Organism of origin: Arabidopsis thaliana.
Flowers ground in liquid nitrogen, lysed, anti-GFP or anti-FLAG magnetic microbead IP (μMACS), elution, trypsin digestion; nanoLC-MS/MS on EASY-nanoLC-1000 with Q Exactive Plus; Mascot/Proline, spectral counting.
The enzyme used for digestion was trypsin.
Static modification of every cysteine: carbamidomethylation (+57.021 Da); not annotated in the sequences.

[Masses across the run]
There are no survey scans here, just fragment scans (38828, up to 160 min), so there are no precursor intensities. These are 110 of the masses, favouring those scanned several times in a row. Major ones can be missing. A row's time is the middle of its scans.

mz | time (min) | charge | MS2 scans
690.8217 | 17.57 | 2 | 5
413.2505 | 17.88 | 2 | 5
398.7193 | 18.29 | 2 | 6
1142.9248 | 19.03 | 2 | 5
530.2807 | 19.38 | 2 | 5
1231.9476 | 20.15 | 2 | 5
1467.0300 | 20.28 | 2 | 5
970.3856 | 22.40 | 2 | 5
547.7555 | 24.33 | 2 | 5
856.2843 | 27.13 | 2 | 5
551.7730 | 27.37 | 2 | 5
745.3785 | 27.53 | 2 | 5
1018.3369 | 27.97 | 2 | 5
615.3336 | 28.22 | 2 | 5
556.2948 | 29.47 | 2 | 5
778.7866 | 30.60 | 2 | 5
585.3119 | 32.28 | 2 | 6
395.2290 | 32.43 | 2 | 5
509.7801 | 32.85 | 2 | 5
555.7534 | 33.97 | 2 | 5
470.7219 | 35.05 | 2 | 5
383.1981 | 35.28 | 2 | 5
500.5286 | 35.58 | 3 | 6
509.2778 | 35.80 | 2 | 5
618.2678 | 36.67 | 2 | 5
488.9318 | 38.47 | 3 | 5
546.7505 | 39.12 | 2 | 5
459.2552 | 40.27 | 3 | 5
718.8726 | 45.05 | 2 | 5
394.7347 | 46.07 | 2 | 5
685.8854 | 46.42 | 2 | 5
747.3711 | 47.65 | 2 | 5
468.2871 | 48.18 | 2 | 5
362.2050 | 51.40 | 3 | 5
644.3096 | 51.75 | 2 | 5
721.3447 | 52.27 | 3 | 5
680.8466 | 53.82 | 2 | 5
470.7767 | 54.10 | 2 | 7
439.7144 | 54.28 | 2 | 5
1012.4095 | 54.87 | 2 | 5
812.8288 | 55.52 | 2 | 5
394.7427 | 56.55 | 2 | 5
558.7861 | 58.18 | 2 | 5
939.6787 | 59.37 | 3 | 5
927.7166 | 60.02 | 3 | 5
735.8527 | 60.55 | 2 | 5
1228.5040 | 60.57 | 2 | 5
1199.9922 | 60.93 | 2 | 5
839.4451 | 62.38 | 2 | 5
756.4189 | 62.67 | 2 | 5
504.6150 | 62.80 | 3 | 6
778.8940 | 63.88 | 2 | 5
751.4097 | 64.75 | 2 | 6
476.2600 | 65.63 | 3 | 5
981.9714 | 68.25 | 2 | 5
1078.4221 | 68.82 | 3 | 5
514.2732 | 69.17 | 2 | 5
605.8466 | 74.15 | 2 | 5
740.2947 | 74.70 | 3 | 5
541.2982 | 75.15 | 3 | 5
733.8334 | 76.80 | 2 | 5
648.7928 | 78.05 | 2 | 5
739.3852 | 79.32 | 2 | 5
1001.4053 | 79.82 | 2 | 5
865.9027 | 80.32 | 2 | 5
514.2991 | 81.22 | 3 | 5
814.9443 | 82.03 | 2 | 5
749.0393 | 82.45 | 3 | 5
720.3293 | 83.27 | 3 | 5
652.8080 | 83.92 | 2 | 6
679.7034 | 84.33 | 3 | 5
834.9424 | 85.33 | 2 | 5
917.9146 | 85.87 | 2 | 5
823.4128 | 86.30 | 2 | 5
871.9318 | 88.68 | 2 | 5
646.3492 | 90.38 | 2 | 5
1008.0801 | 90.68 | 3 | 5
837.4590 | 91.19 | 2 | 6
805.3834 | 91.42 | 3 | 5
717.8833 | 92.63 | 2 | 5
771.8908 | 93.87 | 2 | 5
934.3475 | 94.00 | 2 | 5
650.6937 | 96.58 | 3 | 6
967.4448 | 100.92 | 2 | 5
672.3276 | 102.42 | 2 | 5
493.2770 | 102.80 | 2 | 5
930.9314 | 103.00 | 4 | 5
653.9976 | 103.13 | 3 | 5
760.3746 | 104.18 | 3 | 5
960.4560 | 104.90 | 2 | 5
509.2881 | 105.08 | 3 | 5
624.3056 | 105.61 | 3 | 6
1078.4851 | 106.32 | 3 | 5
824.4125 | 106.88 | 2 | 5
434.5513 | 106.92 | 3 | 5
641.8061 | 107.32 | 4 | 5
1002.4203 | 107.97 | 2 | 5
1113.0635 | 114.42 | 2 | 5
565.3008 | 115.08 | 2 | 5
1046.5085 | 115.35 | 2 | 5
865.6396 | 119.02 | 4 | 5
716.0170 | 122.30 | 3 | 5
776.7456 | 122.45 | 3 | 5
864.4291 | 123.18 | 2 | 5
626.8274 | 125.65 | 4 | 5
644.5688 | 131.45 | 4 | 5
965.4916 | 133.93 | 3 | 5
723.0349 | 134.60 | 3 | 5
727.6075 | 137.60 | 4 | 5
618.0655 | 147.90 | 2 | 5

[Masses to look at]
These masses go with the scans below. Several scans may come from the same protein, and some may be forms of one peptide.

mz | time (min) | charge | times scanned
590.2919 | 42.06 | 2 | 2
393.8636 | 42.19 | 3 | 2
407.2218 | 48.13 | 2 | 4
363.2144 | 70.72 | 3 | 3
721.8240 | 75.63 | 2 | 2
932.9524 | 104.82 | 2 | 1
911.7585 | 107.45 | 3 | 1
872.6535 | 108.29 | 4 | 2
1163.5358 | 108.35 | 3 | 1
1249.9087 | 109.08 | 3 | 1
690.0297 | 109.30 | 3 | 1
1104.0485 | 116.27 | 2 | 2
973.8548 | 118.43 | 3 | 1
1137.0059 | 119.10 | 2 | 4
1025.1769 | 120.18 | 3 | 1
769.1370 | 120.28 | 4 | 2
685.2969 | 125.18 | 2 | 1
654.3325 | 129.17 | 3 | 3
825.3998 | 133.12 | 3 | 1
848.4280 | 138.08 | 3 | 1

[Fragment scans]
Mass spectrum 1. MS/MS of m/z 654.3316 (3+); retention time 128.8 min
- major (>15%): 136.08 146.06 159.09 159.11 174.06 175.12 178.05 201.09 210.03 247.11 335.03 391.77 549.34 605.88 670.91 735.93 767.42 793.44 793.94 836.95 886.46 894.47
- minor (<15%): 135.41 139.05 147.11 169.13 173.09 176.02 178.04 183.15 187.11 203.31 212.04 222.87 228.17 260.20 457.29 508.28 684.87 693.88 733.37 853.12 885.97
Proposed sequence: (ac)-MDSDMEISLDRLPIKR
Certainty: 0.99
Peak identities: 175.12 is y1; 391.77 is y6 2+; 549.34 is y9 2+; 605.88 is y10 2+; 735.93 is y12 2+; 793.44 is y13 2+; 836.95 is y14 2+; 894.47 is y15 2+; 174.06 is b1; 885.97 is y15-NH3 2+; 146.06 is a1; 793.94 is y13 2+ isotope

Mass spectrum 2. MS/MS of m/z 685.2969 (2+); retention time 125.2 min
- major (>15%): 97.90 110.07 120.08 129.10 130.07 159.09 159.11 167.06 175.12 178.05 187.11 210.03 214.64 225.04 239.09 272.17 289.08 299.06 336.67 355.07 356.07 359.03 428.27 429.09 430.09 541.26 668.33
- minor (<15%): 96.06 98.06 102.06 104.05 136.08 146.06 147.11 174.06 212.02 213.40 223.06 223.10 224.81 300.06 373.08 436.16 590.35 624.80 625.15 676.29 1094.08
Proposed sequence: (ac)-MDFFDEDRPR
Certainty: 0.99
Peak identities: 175.12 is y1; 272.17 is y2; 428.27 is y3; 336.67 is y5 2+; 541.26 is y8 2+; 174.06 is b1; 289.08 is b2; 436.16 is b3; 146.06 is a1; 676.29 is precursor-H2O 2+; 102.06 is Imm-E; 104.05 is Imm-M; 120.08 is Imm-F

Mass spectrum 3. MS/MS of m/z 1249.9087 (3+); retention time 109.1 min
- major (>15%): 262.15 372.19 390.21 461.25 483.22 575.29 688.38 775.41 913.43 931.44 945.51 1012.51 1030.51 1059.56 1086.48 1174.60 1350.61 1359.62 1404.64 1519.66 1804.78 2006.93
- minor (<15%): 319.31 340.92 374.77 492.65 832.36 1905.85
Proposed sequence: VSAVTDQTEVPEAGQTQTTGDLDDDDGGGLSLNAQSR
Certainty: 0.90
Peak identities: 262.15 is y2; 390.21 is y3; 461.25 is y4; 575.29 is y5; 688.38 is y6; 775.41 is y7; 945.51 is y9; 1059.56 is y11; 1174.60 is y12; 1404.64 is y14; 1519.66 is y15; 1804.78 is y18; 1905.85 is y19; 2006.93 is y20; 1359.62 is y27 2+; 931.44 is b9; 1030.51 is b10; 372.19 is y3-H2O; 1350.61 is y27-H2O 2+; 913.43 is b9-H2O; 1012.51 is b10-H2O; 483.22 is internal-PEAGQ

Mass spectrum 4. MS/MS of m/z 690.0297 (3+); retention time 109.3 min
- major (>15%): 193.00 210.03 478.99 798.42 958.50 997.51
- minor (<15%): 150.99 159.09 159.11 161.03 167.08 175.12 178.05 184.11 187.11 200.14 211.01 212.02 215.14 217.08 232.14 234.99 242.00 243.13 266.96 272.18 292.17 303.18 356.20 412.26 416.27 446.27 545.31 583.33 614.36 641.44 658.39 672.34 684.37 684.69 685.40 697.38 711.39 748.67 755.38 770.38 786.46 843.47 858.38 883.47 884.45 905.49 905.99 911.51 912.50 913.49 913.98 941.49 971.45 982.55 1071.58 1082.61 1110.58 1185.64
Proposed sequence: LEDARNALNLN(deam)GQLEIAGR
Certainty: 0.99
Peak identities: 175.12 is y1; 232.14 is y2; 303.18 is y3; 416.27 is y4; 545.31 is y5; 658.39 is y6; 786.46 is y7; 843.47 is y8; 958.50 is y9; 1071.58 is y10; 1185.64 is y11; 913.49 is y17 2+; 243.13 is b2; 770.38 is b7; 883.47 is b8; 997.51 is b9; 1110.58 is b10; 941.49 is y9-NH3; 215.14 is a2; 684.37 is precursor-NH3 3+; 412.26 is internal-ALNL

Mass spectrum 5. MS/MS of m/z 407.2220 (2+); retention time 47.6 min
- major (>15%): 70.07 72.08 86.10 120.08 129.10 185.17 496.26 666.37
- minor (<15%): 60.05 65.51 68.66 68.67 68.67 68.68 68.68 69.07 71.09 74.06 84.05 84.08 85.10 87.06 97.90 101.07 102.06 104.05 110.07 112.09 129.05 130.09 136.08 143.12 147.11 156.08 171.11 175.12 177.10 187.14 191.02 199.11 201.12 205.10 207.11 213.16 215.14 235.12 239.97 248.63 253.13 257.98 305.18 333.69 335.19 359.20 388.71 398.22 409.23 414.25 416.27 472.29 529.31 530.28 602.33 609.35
Proposed sequence: FGLFAMK
Certainty: 0.80
Alternatives: anything else [0.20]
Peak identities: 147.11 is y1; 496.26 is y4; 248.63 is y4 2+; 609.35 is y5; 305.18 is y5 2+; 666.37 is y6; 333.69 is y6 2+; 205.10 is b2; 129.10 is y1-H2O; 130.09 is y1-NH3; 177.10 is a2; 398.22 is precursor-H2O 2+; 143.12 is internal-GL-CO; 171.11 is internal-GL; 84.08 is Imm-K-NH3; 86.10 is Imm-L/I; 104.05 is Imm-M; 120.08 is Imm-F

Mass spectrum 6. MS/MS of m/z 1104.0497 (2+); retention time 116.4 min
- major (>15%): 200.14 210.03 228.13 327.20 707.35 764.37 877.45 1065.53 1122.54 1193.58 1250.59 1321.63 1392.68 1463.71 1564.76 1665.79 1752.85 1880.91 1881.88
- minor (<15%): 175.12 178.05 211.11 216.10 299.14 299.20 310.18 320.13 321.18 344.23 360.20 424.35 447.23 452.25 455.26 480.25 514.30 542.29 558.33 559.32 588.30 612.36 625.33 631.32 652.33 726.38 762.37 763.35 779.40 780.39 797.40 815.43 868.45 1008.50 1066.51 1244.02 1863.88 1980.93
Proposed sequence: NLVQSTTAAAGAGGMLGPYSGGAR
Certainty: 0.99
Peak identities: 175.12 is y1; 360.20 is y4; 447.23 is y5; 707.35 is y7; 764.37 is y8; 877.45 is y9; 1008.50 is y10; 1065.53 is y11; 1122.54 is y12; 1193.58 is y13; 1250.59 is y14; 1321.63 is y15; 1392.68 is y16; 1463.71 is y17; 1564.76 is y18; 1665.79 is y19; 1752.85 is y20; 1880.91 is y21; 228.13 is b2; 327.20 is b3; 455.26 is b4; 542.29 is b5; 815.43 is b8; 1863.88 is y21-NH3; 211.11 is b2-NH3; 310.18 is b3-NH3; 625.33 is b6-H2O; 726.38 is b7-H2O; 797.40 is b8-H2O; 868.45 is b9-H2O; 200.14 is a2; 299.20 is a3; 514.30 is a5; 216.10 is internal-QS

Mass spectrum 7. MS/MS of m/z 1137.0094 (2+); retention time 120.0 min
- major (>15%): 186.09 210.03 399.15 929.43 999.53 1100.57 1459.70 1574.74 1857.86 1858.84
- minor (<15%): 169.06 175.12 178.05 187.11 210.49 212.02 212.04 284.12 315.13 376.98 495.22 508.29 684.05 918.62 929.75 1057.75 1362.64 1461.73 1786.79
Proposed sequence: GQETPGEDPMMTGTYAVAYVR
Certainty: 0.99
Peak identities: 175.12 is y1; 508.29 is y4; 999.53 is y9; 1100.57 is y10; 1362.64 is y12; 1459.70 is y13; 1574.74 is y14; 1857.86 is y17; 929.43 is y17 2+; 186.09 is b2; 315.13 is b3; 169.06 is b2-NH3; 399.15 is b4-NH3; 495.22 is b5-H2O; 284.12 is internal-PGE

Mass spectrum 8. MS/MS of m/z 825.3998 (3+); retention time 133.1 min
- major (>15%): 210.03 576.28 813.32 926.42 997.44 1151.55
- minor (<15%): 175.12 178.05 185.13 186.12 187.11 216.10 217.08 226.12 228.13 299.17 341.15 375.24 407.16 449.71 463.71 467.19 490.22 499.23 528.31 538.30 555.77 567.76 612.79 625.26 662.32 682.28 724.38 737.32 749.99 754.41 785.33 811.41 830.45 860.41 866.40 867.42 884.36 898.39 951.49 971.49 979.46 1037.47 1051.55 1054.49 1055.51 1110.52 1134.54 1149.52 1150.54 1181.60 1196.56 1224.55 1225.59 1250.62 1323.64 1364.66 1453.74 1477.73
Proposed sequence: VDHDSAGMLAINVPQDSWYSLR
Certainty: 0.99
Peak identities: 175.12 is y1; 375.24 is y3; 538.30 is y4; 724.38 is y5; 811.41 is y6; 1054.49 is y8; 1151.55 is y9; 576.28 is y9 2+; 1250.62 is y10; 1364.66 is y11; 467.19 is b4; 625.26 is b6; 682.28 is b7; 813.32 is b8; 407.16 is b8 2+; 463.71 is b9 2+; 997.44 is b10; 499.23 is b10 2+; 1110.52 is b11; 555.77 is b11 2+; 612.79 is b12 2+; 1323.64 is b13; 662.32 is b13 2+; 1150.54 is b21 2+; 1037.47 is y8-NH3; 567.76 is y9-NH3 2+; 490.22 is b10-H2O 2+; 187.11 is a2; 785.33 is a8; 185.13 is internal-LA; 216.10 is internal-SAG; 226.12 is internal-PQ; 228.13 is internal-IN; 299.17 is internal-AIN; 341.15 is internal-PQD

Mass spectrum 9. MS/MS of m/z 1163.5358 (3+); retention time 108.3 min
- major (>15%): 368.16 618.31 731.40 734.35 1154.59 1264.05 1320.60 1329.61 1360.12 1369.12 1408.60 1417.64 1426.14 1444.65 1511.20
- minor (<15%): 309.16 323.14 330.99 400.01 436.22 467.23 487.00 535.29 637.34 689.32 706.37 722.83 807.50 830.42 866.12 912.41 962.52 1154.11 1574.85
Proposed sequence: FGYVGLNPIGNSNESDEHIDSTTGHDIPGTSEK as its M+1 isotope
Certainty: 0.90
Peak identities: 618.31 is y6; 731.40 is y7; 1329.61 is y13; 1444.65 is y14; 722.83 is y14 2+; 912.41 is y17 2+; 1264.05 is y24 2+; 1320.60 is y25 2+; 1369.12 is y26 2+; 1426.14 is y27 2+; 1511.20 is y29 2+; 368.16 is b3; 467.23 is b4; 637.34 is b6; 1360.12 is y26-H2O 2+; 1417.64 is y27-NH3 2+; 734.35 is b7-NH3; 830.42 is b8-H2O

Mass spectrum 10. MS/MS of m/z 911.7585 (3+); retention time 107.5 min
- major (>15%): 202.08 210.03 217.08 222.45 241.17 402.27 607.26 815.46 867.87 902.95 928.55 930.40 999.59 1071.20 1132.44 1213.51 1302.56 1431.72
Proposed sequence: NAVYHQGCDSVACSNAAIDQAVAIAK
Certainty: 0.90
Peak identities: 402.27 is y4; 815.46 is y8; 928.55 is y9; 999.59 is y10; 1431.72 is y14; 930.40 is b8; 1132.44 is b10; 1302.56 is b12; 867.87 is b16 2+; 1213.51 is b11-H2O; 607.26 is b11-H2O 2+; 202.08 is internal-SN

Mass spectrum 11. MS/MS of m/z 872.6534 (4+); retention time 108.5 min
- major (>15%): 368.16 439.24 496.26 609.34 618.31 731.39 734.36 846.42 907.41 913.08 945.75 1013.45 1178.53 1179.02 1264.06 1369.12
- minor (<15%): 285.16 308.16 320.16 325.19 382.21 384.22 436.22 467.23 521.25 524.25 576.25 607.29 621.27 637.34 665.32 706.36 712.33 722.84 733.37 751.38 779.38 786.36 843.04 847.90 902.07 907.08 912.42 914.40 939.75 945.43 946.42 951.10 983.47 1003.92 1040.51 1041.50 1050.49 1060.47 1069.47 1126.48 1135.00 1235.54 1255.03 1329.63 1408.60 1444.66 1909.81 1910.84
Proposed sequence: FGYVGLNPIGNSNESDEHIDSTTGHDIPGTSEK
Certainty: 0.99
Peak identities: 521.25 is y5; 618.31 is y6; 731.39 is y7; 846.42 is y8; 983.47 is y9; 1040.51 is y10; 1329.63 is y13; 665.32 is y13 2+; 1444.66 is y14; 722.84 is y14 2+; 779.38 is y15 2+; 847.90 is y16 2+; 912.42 is y17 2+; 1013.45 is y19 2+; 1135.00 is y21 2+; 1178.53 is y22 2+; 1235.54 is y23 2+; 1264.06 is y24 2+; 843.04 is y24 3+; 1369.12 is y26 2+; 913.08 is y26 3+; 951.10 is y27 3+; 368.16 is b3; 467.23 is b4; 524.25 is b5; 637.34 is b6; 751.38 is b7; 1069.47 is y20-NH3 2+; 1126.48 is y21-NH3 2+; 1255.03 is y24-H2O 2+; 733.37 is b7-H2O; 734.36 is b7-NH3; 439.24 is a4; 496.26 is a5; 609.34 is a6; 285.16 is internal-GLN; 320.16 is internal-GYV; 325.19 is internal-LNP; 382.21 is internal-GLNP; 384.22 is internal-VGLN

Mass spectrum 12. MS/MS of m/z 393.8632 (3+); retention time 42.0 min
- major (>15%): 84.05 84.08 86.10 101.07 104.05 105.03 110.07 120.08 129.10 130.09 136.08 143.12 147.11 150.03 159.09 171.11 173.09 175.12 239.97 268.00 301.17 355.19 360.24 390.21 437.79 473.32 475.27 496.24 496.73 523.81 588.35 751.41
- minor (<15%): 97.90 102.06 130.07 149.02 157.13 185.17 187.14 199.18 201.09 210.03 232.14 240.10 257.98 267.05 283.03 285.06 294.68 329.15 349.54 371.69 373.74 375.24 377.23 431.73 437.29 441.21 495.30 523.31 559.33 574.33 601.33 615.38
Proposed sequence: GLQGDSFDGRK
Certainty: 0.99
Peak identities: 147.11 is y1; 360.24 is y3; 475.27 is y4; 355.19 is y6 2+; 441.21 is y8 2+; 171.11 is b2; 129.10 is y1-H2O; 130.09 is y1-NH3; 496.24 is y9-H2O 2+; 496.73 is y9-NH3 2+; 143.12 is a2; 84.05 is Imm-Q-NH3; 84.08 is Imm-K-NH3; 86.10 is Imm-L/I; 101.07 is Imm-Q; 120.08 is Imm-F

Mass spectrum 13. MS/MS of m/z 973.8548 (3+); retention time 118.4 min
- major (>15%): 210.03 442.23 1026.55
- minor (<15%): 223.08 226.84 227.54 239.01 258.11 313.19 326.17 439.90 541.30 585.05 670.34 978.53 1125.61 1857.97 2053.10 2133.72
Proposed sequence: LAQEVEPVPPPSLSAEKAEQLSVLEEK as its M+2 isotope
Certainty: 0.60
Alternatives: anything else [0.40]
Peak identities: 1857.97 is y17; 1026.55 is y19 2+; 313.19 is b3; 442.23 is b4; 541.30 is b5; 670.34 is b6; 258.11 is internal-QE; 326.17 is internal-VEP

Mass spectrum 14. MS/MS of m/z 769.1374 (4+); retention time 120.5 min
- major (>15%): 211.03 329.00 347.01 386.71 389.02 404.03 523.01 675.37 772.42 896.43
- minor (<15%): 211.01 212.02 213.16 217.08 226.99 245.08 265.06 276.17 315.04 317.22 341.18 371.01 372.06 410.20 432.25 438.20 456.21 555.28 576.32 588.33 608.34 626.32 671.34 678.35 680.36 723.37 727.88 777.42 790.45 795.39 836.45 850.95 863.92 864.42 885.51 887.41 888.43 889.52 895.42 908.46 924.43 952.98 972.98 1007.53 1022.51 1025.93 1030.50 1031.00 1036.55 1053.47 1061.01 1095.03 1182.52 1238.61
Proposed sequence: IVFKNNAGYPHNVVFDEDEIPSGVDVAK
Certainty: 0.99
Peak identities: 317.22 is y3; 432.25 is y4; 588.33 is y6; 675.37 is y7; 772.42 is y8; 386.71 is y8 2+; 885.51 is y9; 213.16 is b2; 1007.53 is b9; 678.35 is b12 2+; 727.88 is b13 2+; 777.42 is b14 2+; 850.95 is b15 2+; 908.46 is b16 2+; 972.98 is b17 2+; 1030.50 is b18 2+; 1095.03 is b19 2+; 341.18 is internal-PSGV; 456.21 is internal-PSGVD; 555.28 is internal-PSGVDV; 1031.00 is b18 2+ isotope

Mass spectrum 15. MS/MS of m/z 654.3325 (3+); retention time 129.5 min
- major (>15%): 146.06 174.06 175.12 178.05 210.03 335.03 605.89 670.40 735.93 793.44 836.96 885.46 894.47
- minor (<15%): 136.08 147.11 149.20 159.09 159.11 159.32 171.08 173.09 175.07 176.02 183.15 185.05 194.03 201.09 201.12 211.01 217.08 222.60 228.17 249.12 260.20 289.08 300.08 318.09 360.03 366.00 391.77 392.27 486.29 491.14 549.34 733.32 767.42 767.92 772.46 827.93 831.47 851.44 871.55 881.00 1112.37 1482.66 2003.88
The same precursor as scan 1. Shared peaks include scan 1's y1, y6 2+, y9 2+, y10 2+, y12 2+, y13 2+, y14 2+ and y15 2+.
Proposed sequence: (ac)-MDSDMEISLDRLPIKR
Certainty: 0.99
Peak identities: 175.12 is y1; 391.77 is y6 2+; 549.34 is y9 2+; 605.89 is y10 2+; 670.40 is y11 2+; 735.93 is y12 2+; 793.44 is y13 2+; 836.96 is y14 2+; 894.47 is y15 2+; 174.06 is b1; 289.08 is b2; 491.14 is b4; 885.46 is y15-H2O 2+; 146.06 is a1; 201.12 is internal-IS; 300.08 is internal-DSD-H2O; 318.09 is internal-DSD

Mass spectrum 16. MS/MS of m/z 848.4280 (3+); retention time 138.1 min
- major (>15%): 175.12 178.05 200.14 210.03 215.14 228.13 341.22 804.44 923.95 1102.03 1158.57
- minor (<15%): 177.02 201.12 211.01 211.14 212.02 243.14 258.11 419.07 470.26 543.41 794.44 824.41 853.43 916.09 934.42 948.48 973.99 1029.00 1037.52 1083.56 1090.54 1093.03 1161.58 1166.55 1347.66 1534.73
Proposed sequence: NLLEQVEALGEEGKVDEAEALMR
Certainty: 0.90
Peak identities: 175.12 is y1; 934.42 is y8; 1161.58 is y10; 1347.66 is y12; 923.95 is y17 2+; 1037.52 is y19 2+; 1102.03 is y20 2+; 1158.57 is y21 2+; 228.13 is b2; 341.22 is b3; 470.26 is b4; 1029.00 is y19-NH3 2+; 1093.03 is y20-H2O 2+; 200.14 is a2; 215.14 is internal-LE-CO; 243.14 is internal-LE; 258.11 is internal-EQ

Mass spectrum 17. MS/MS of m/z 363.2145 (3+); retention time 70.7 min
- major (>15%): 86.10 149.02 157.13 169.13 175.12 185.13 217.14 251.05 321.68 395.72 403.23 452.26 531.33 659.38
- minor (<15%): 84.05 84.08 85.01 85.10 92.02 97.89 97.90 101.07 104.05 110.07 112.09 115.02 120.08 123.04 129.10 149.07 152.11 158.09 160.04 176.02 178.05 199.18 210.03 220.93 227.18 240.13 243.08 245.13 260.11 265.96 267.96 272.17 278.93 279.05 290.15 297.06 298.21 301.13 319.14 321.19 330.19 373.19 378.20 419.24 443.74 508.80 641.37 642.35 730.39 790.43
Proposed sequence: ALLMQKLDR
Certainty: 0.99
Peak identities: 175.12 is y1; 290.15 is y2; 403.23 is y3; 531.33 is y4; 659.38 is y5; 330.19 is y5 2+; 790.43 is y6; 395.72 is y6 2+; 452.26 is y7 2+; 508.80 is y8 2+; 185.13 is b2; 298.21 is b3; 158.09 is y1-NH3; 641.37 is y5-H2O; 642.35 is y5-NH3; 321.19 is y5-H2O 2+; 321.68 is y5-NH3 2+; 443.74 is y7-NH3 2+; 157.13 is a2; 199.18 is internal-LL-CO; 217.14 is internal-LM-CO; 227.18 is internal-LL; 245.13 is internal-LM; 260.11 is internal-MQ; 373.19 is internal-LMQ; 84.05 is Imm-Q-NH3; 84.08 is Imm-K-NH3; 86.10 is Imm-L/I; 101.07 is Imm-Q; 104.05 is Imm-M; 112.09 is Imm-R-NH3

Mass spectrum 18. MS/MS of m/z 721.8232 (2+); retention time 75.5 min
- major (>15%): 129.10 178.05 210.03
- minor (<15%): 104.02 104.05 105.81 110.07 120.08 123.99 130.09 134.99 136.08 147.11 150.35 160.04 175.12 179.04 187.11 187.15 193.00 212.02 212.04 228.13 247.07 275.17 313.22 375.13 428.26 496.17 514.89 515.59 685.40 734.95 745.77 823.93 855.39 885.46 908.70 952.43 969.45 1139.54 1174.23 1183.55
Proposed sequence: AGMDVNCGSYLQK
Certainty: 0.99
Peak identities: 147.11 is y1; 275.17 is y2; 855.39 is y7; 969.45 is y8; 1183.55 is y10; 375.13 is b4; 129.10 is y1-H2O; 130.09 is y1-NH3; 952.43 is y8-NH3; 104.05 is Imm-M; 136.08 is Imm-Y

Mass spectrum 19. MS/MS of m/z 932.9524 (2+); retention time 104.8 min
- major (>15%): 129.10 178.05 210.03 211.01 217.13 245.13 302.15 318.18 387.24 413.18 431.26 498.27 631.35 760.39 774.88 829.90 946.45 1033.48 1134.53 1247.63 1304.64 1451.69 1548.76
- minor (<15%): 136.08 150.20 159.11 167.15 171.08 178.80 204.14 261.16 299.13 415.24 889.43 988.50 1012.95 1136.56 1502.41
Proposed sequence: TSQPFGLTSGEEAELGGGK
Certainty: 0.99
Peak identities: 204.14 is y2; 261.16 is y3; 318.18 is y4; 431.26 is y5; 631.35 is y7; 760.39 is y8; 889.43 is y9; 946.45 is y10; 1033.48 is y11; 1134.53 is y12; 1247.63 is y13; 1304.64 is y14; 1451.69 is y15; 1548.76 is y16; 774.88 is y16 2+; 129.10 is y1-H2O; 829.90 is y17-H2O 2+; 171.08 is b2-H2O; 299.13 is b3-H2O; 217.13 is internal-PF-CO; 245.13 is internal-PF; 302.15 is internal-PFG; 415.24 is internal-PFGL

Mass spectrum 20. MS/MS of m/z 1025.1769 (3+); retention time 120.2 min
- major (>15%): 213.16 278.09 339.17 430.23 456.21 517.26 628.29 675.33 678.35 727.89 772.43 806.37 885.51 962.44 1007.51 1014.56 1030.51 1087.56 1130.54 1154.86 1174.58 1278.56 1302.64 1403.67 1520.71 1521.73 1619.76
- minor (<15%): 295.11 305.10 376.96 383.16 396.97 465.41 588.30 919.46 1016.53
The same neutral mass as scan 14, at another charge and at about the same time. Recurring here: that scan's b2, b9, b12 2+, b13 2+, b18 2+, y8 and y9.
Proposed sequence: IVFKNNAGYPHNVVFDEDEIPSGVDVAK
Certainty: 0.90
Peak identities: 772.43 is y8; 885.51 is y9; 1014.56 is y10; 1520.71 is y14; 1619.76 is y15; 213.16 is b2; 1007.51 is b9; 678.35 is b12 2+; 727.89 is b13 2+; 1030.51 is b18 2+; 1087.56 is b10-NH3; 456.21 is internal-PSGVD

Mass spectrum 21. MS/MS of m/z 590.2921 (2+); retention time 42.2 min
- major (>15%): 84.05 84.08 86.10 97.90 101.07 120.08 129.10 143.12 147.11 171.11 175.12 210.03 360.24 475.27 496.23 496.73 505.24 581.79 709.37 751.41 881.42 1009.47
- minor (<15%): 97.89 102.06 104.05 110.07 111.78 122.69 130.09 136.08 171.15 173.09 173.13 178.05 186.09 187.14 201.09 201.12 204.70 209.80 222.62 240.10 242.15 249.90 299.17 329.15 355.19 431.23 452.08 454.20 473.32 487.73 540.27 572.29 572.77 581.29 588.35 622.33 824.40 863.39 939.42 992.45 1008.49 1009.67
The same neutral mass as scan 12, in a different charge state and at about the same time. The peaks in common include scan 12's b2, y1, y3, y4 and y6 2+.
Proposed sequence: GLQGDSFDGRK
Certainty: 0.99
Peak identities: 147.11 is y1; 360.24 is y3; 475.27 is y4; 622.33 is y5; 709.37 is y6; 355.19 is y6 2+; 824.40 is y7; 881.42 is y8; 1009.47 is y9; 505.24 is y9 2+; 171.11 is b2; 299.17 is b3; 129.10 is y1-H2O; 130.09 is y1-NH3; 863.39 is y8-H2O; 992.45 is y9-NH3; 496.23 is y9-H2O 2+; 496.73 is y9-NH3 2+; 454.20 is b5-NH3; 143.12 is a2; 581.29 is precursor-H2O 2+; 581.79 is precursor-NH3 2+; 186.09 is internal-QG; 242.15 is internal-LQ; 84.05 is Imm-Q-NH3; 84.08 is Imm-K-NH3; 86.10 is Imm-L/I; 101.07 is Imm-Q; 120.08 is Imm-F

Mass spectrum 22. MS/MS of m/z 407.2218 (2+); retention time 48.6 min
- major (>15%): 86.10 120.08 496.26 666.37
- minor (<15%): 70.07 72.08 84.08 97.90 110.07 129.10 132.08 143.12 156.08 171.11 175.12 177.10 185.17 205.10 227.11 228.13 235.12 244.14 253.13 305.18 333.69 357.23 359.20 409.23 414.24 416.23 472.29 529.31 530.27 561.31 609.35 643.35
Proposed sequence: FGLFAMK
Certainty: 0.75
Alternatives: anything else [0.25]
Peak identities: 496.26 is y4; 609.35 is y5; 305.18 is y5 2+; 666.37 is y6; 333.69 is y6 2+; 205.10 is b2; 129.10 is y1-H2O; 177.10 is a2; 143.12 is internal-GL-CO; 171.11 is internal-GL; 84.08 is Imm-K-NH3; 86.10 is Imm-L/I; 120.08 is Imm-F

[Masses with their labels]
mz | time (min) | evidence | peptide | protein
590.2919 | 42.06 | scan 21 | GLQGDSFDGRK | BXL7
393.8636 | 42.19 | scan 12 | GLQGDSFDGRK | BXL7
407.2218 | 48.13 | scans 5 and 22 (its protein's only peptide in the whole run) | FGLFAMK (uncertain) | Histone-lysine N-methyltransferase, H3 lysine-79 specific-like protein (F4HPT1), if the peptide is right (rests on one peptide)
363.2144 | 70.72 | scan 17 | ALLMQKLDR | Splicing factor, CC1-like protein (F4ILE1)
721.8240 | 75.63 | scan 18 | AGMDVNCGSYLQK | BXL7
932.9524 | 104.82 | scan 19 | TSQPFGLTSGEEAELGGGK | JAL35
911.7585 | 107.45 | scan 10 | NAVYHQGCDSVACSNAAIDQAVAIAK | BXL7
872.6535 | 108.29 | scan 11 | FGYVGLNPIGNSNESDEHIDSTTGHDIPGTSEK | MED17
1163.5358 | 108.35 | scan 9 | FGYVGLNPIGNSNESDEHIDSTTGHDIPGTSEK as its M+1 isotope | MED17
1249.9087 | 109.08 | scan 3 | VSAVTDQTEVPEAGQTQTTGDLDDDDGGGLSLNAQSR | Splicing factor, CC1-like protein (F4ILE1)
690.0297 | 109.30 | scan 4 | LEDARNALNLN(deam)GQLEIAGR | Splicing factor, CC1-like protein (F4ILE1)
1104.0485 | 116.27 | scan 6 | NLVQSTTAAAGAGGMLGPYSGGAR | Splicing factor, CC1-like protein (F4ILE1)
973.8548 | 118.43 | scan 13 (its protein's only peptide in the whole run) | LAQEVEPVPPPSLSAEKAEQLSVLEEK as its M+2 isotope (uncertain) | LUC7RL, if the peptide is right (rests on one peptide)
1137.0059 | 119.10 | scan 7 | GQETPGEDPMMTGTYAVAYVR | BXL7
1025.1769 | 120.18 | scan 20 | IVFKNNAGYPHNVVFDEDEIPSGVDVAK | DRT112
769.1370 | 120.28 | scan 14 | IVFKNNAGYPHNVVFDEDEIPSGVDVAK | DRT112
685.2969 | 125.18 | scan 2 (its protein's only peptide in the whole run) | (ac)-MDFFDEDRPR | MAMYB (rests on one peptide)
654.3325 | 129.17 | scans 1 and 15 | (ac)-MDSDMEISLDRLPIKR | MED17
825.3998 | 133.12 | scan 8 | VDHDSAGMLAINVPQDSWYSLR | MED17
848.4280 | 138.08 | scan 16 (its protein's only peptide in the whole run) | NLLEQVEALGEEGKVDEAEALMR | LUC7RL (rests on one peptide)

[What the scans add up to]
- Scans 1, 8, 9, 11 and 15: 3 peptides of Mediator of RNA polymerase II transcription subunit 17 (MED17, F4K460). These scans cover residues 1-16 and 213-267 of its 653 residues.
- Scans 3, 4, 6 and 17: 4 peptides of Splicing factor, CC1-like protein (At2g16940, F4ILE1). These scans cover residues 311-334, 384-402 and 406-451 of its 610 residues.
- Scans 7, 10, 12, 18 and 21: 4 peptides of Probable beta-D-xylosidase 7 (BXL7, Q9SGZ5). These scans cover residues 165-196, 319-331 and 455-480 of its 767 residues.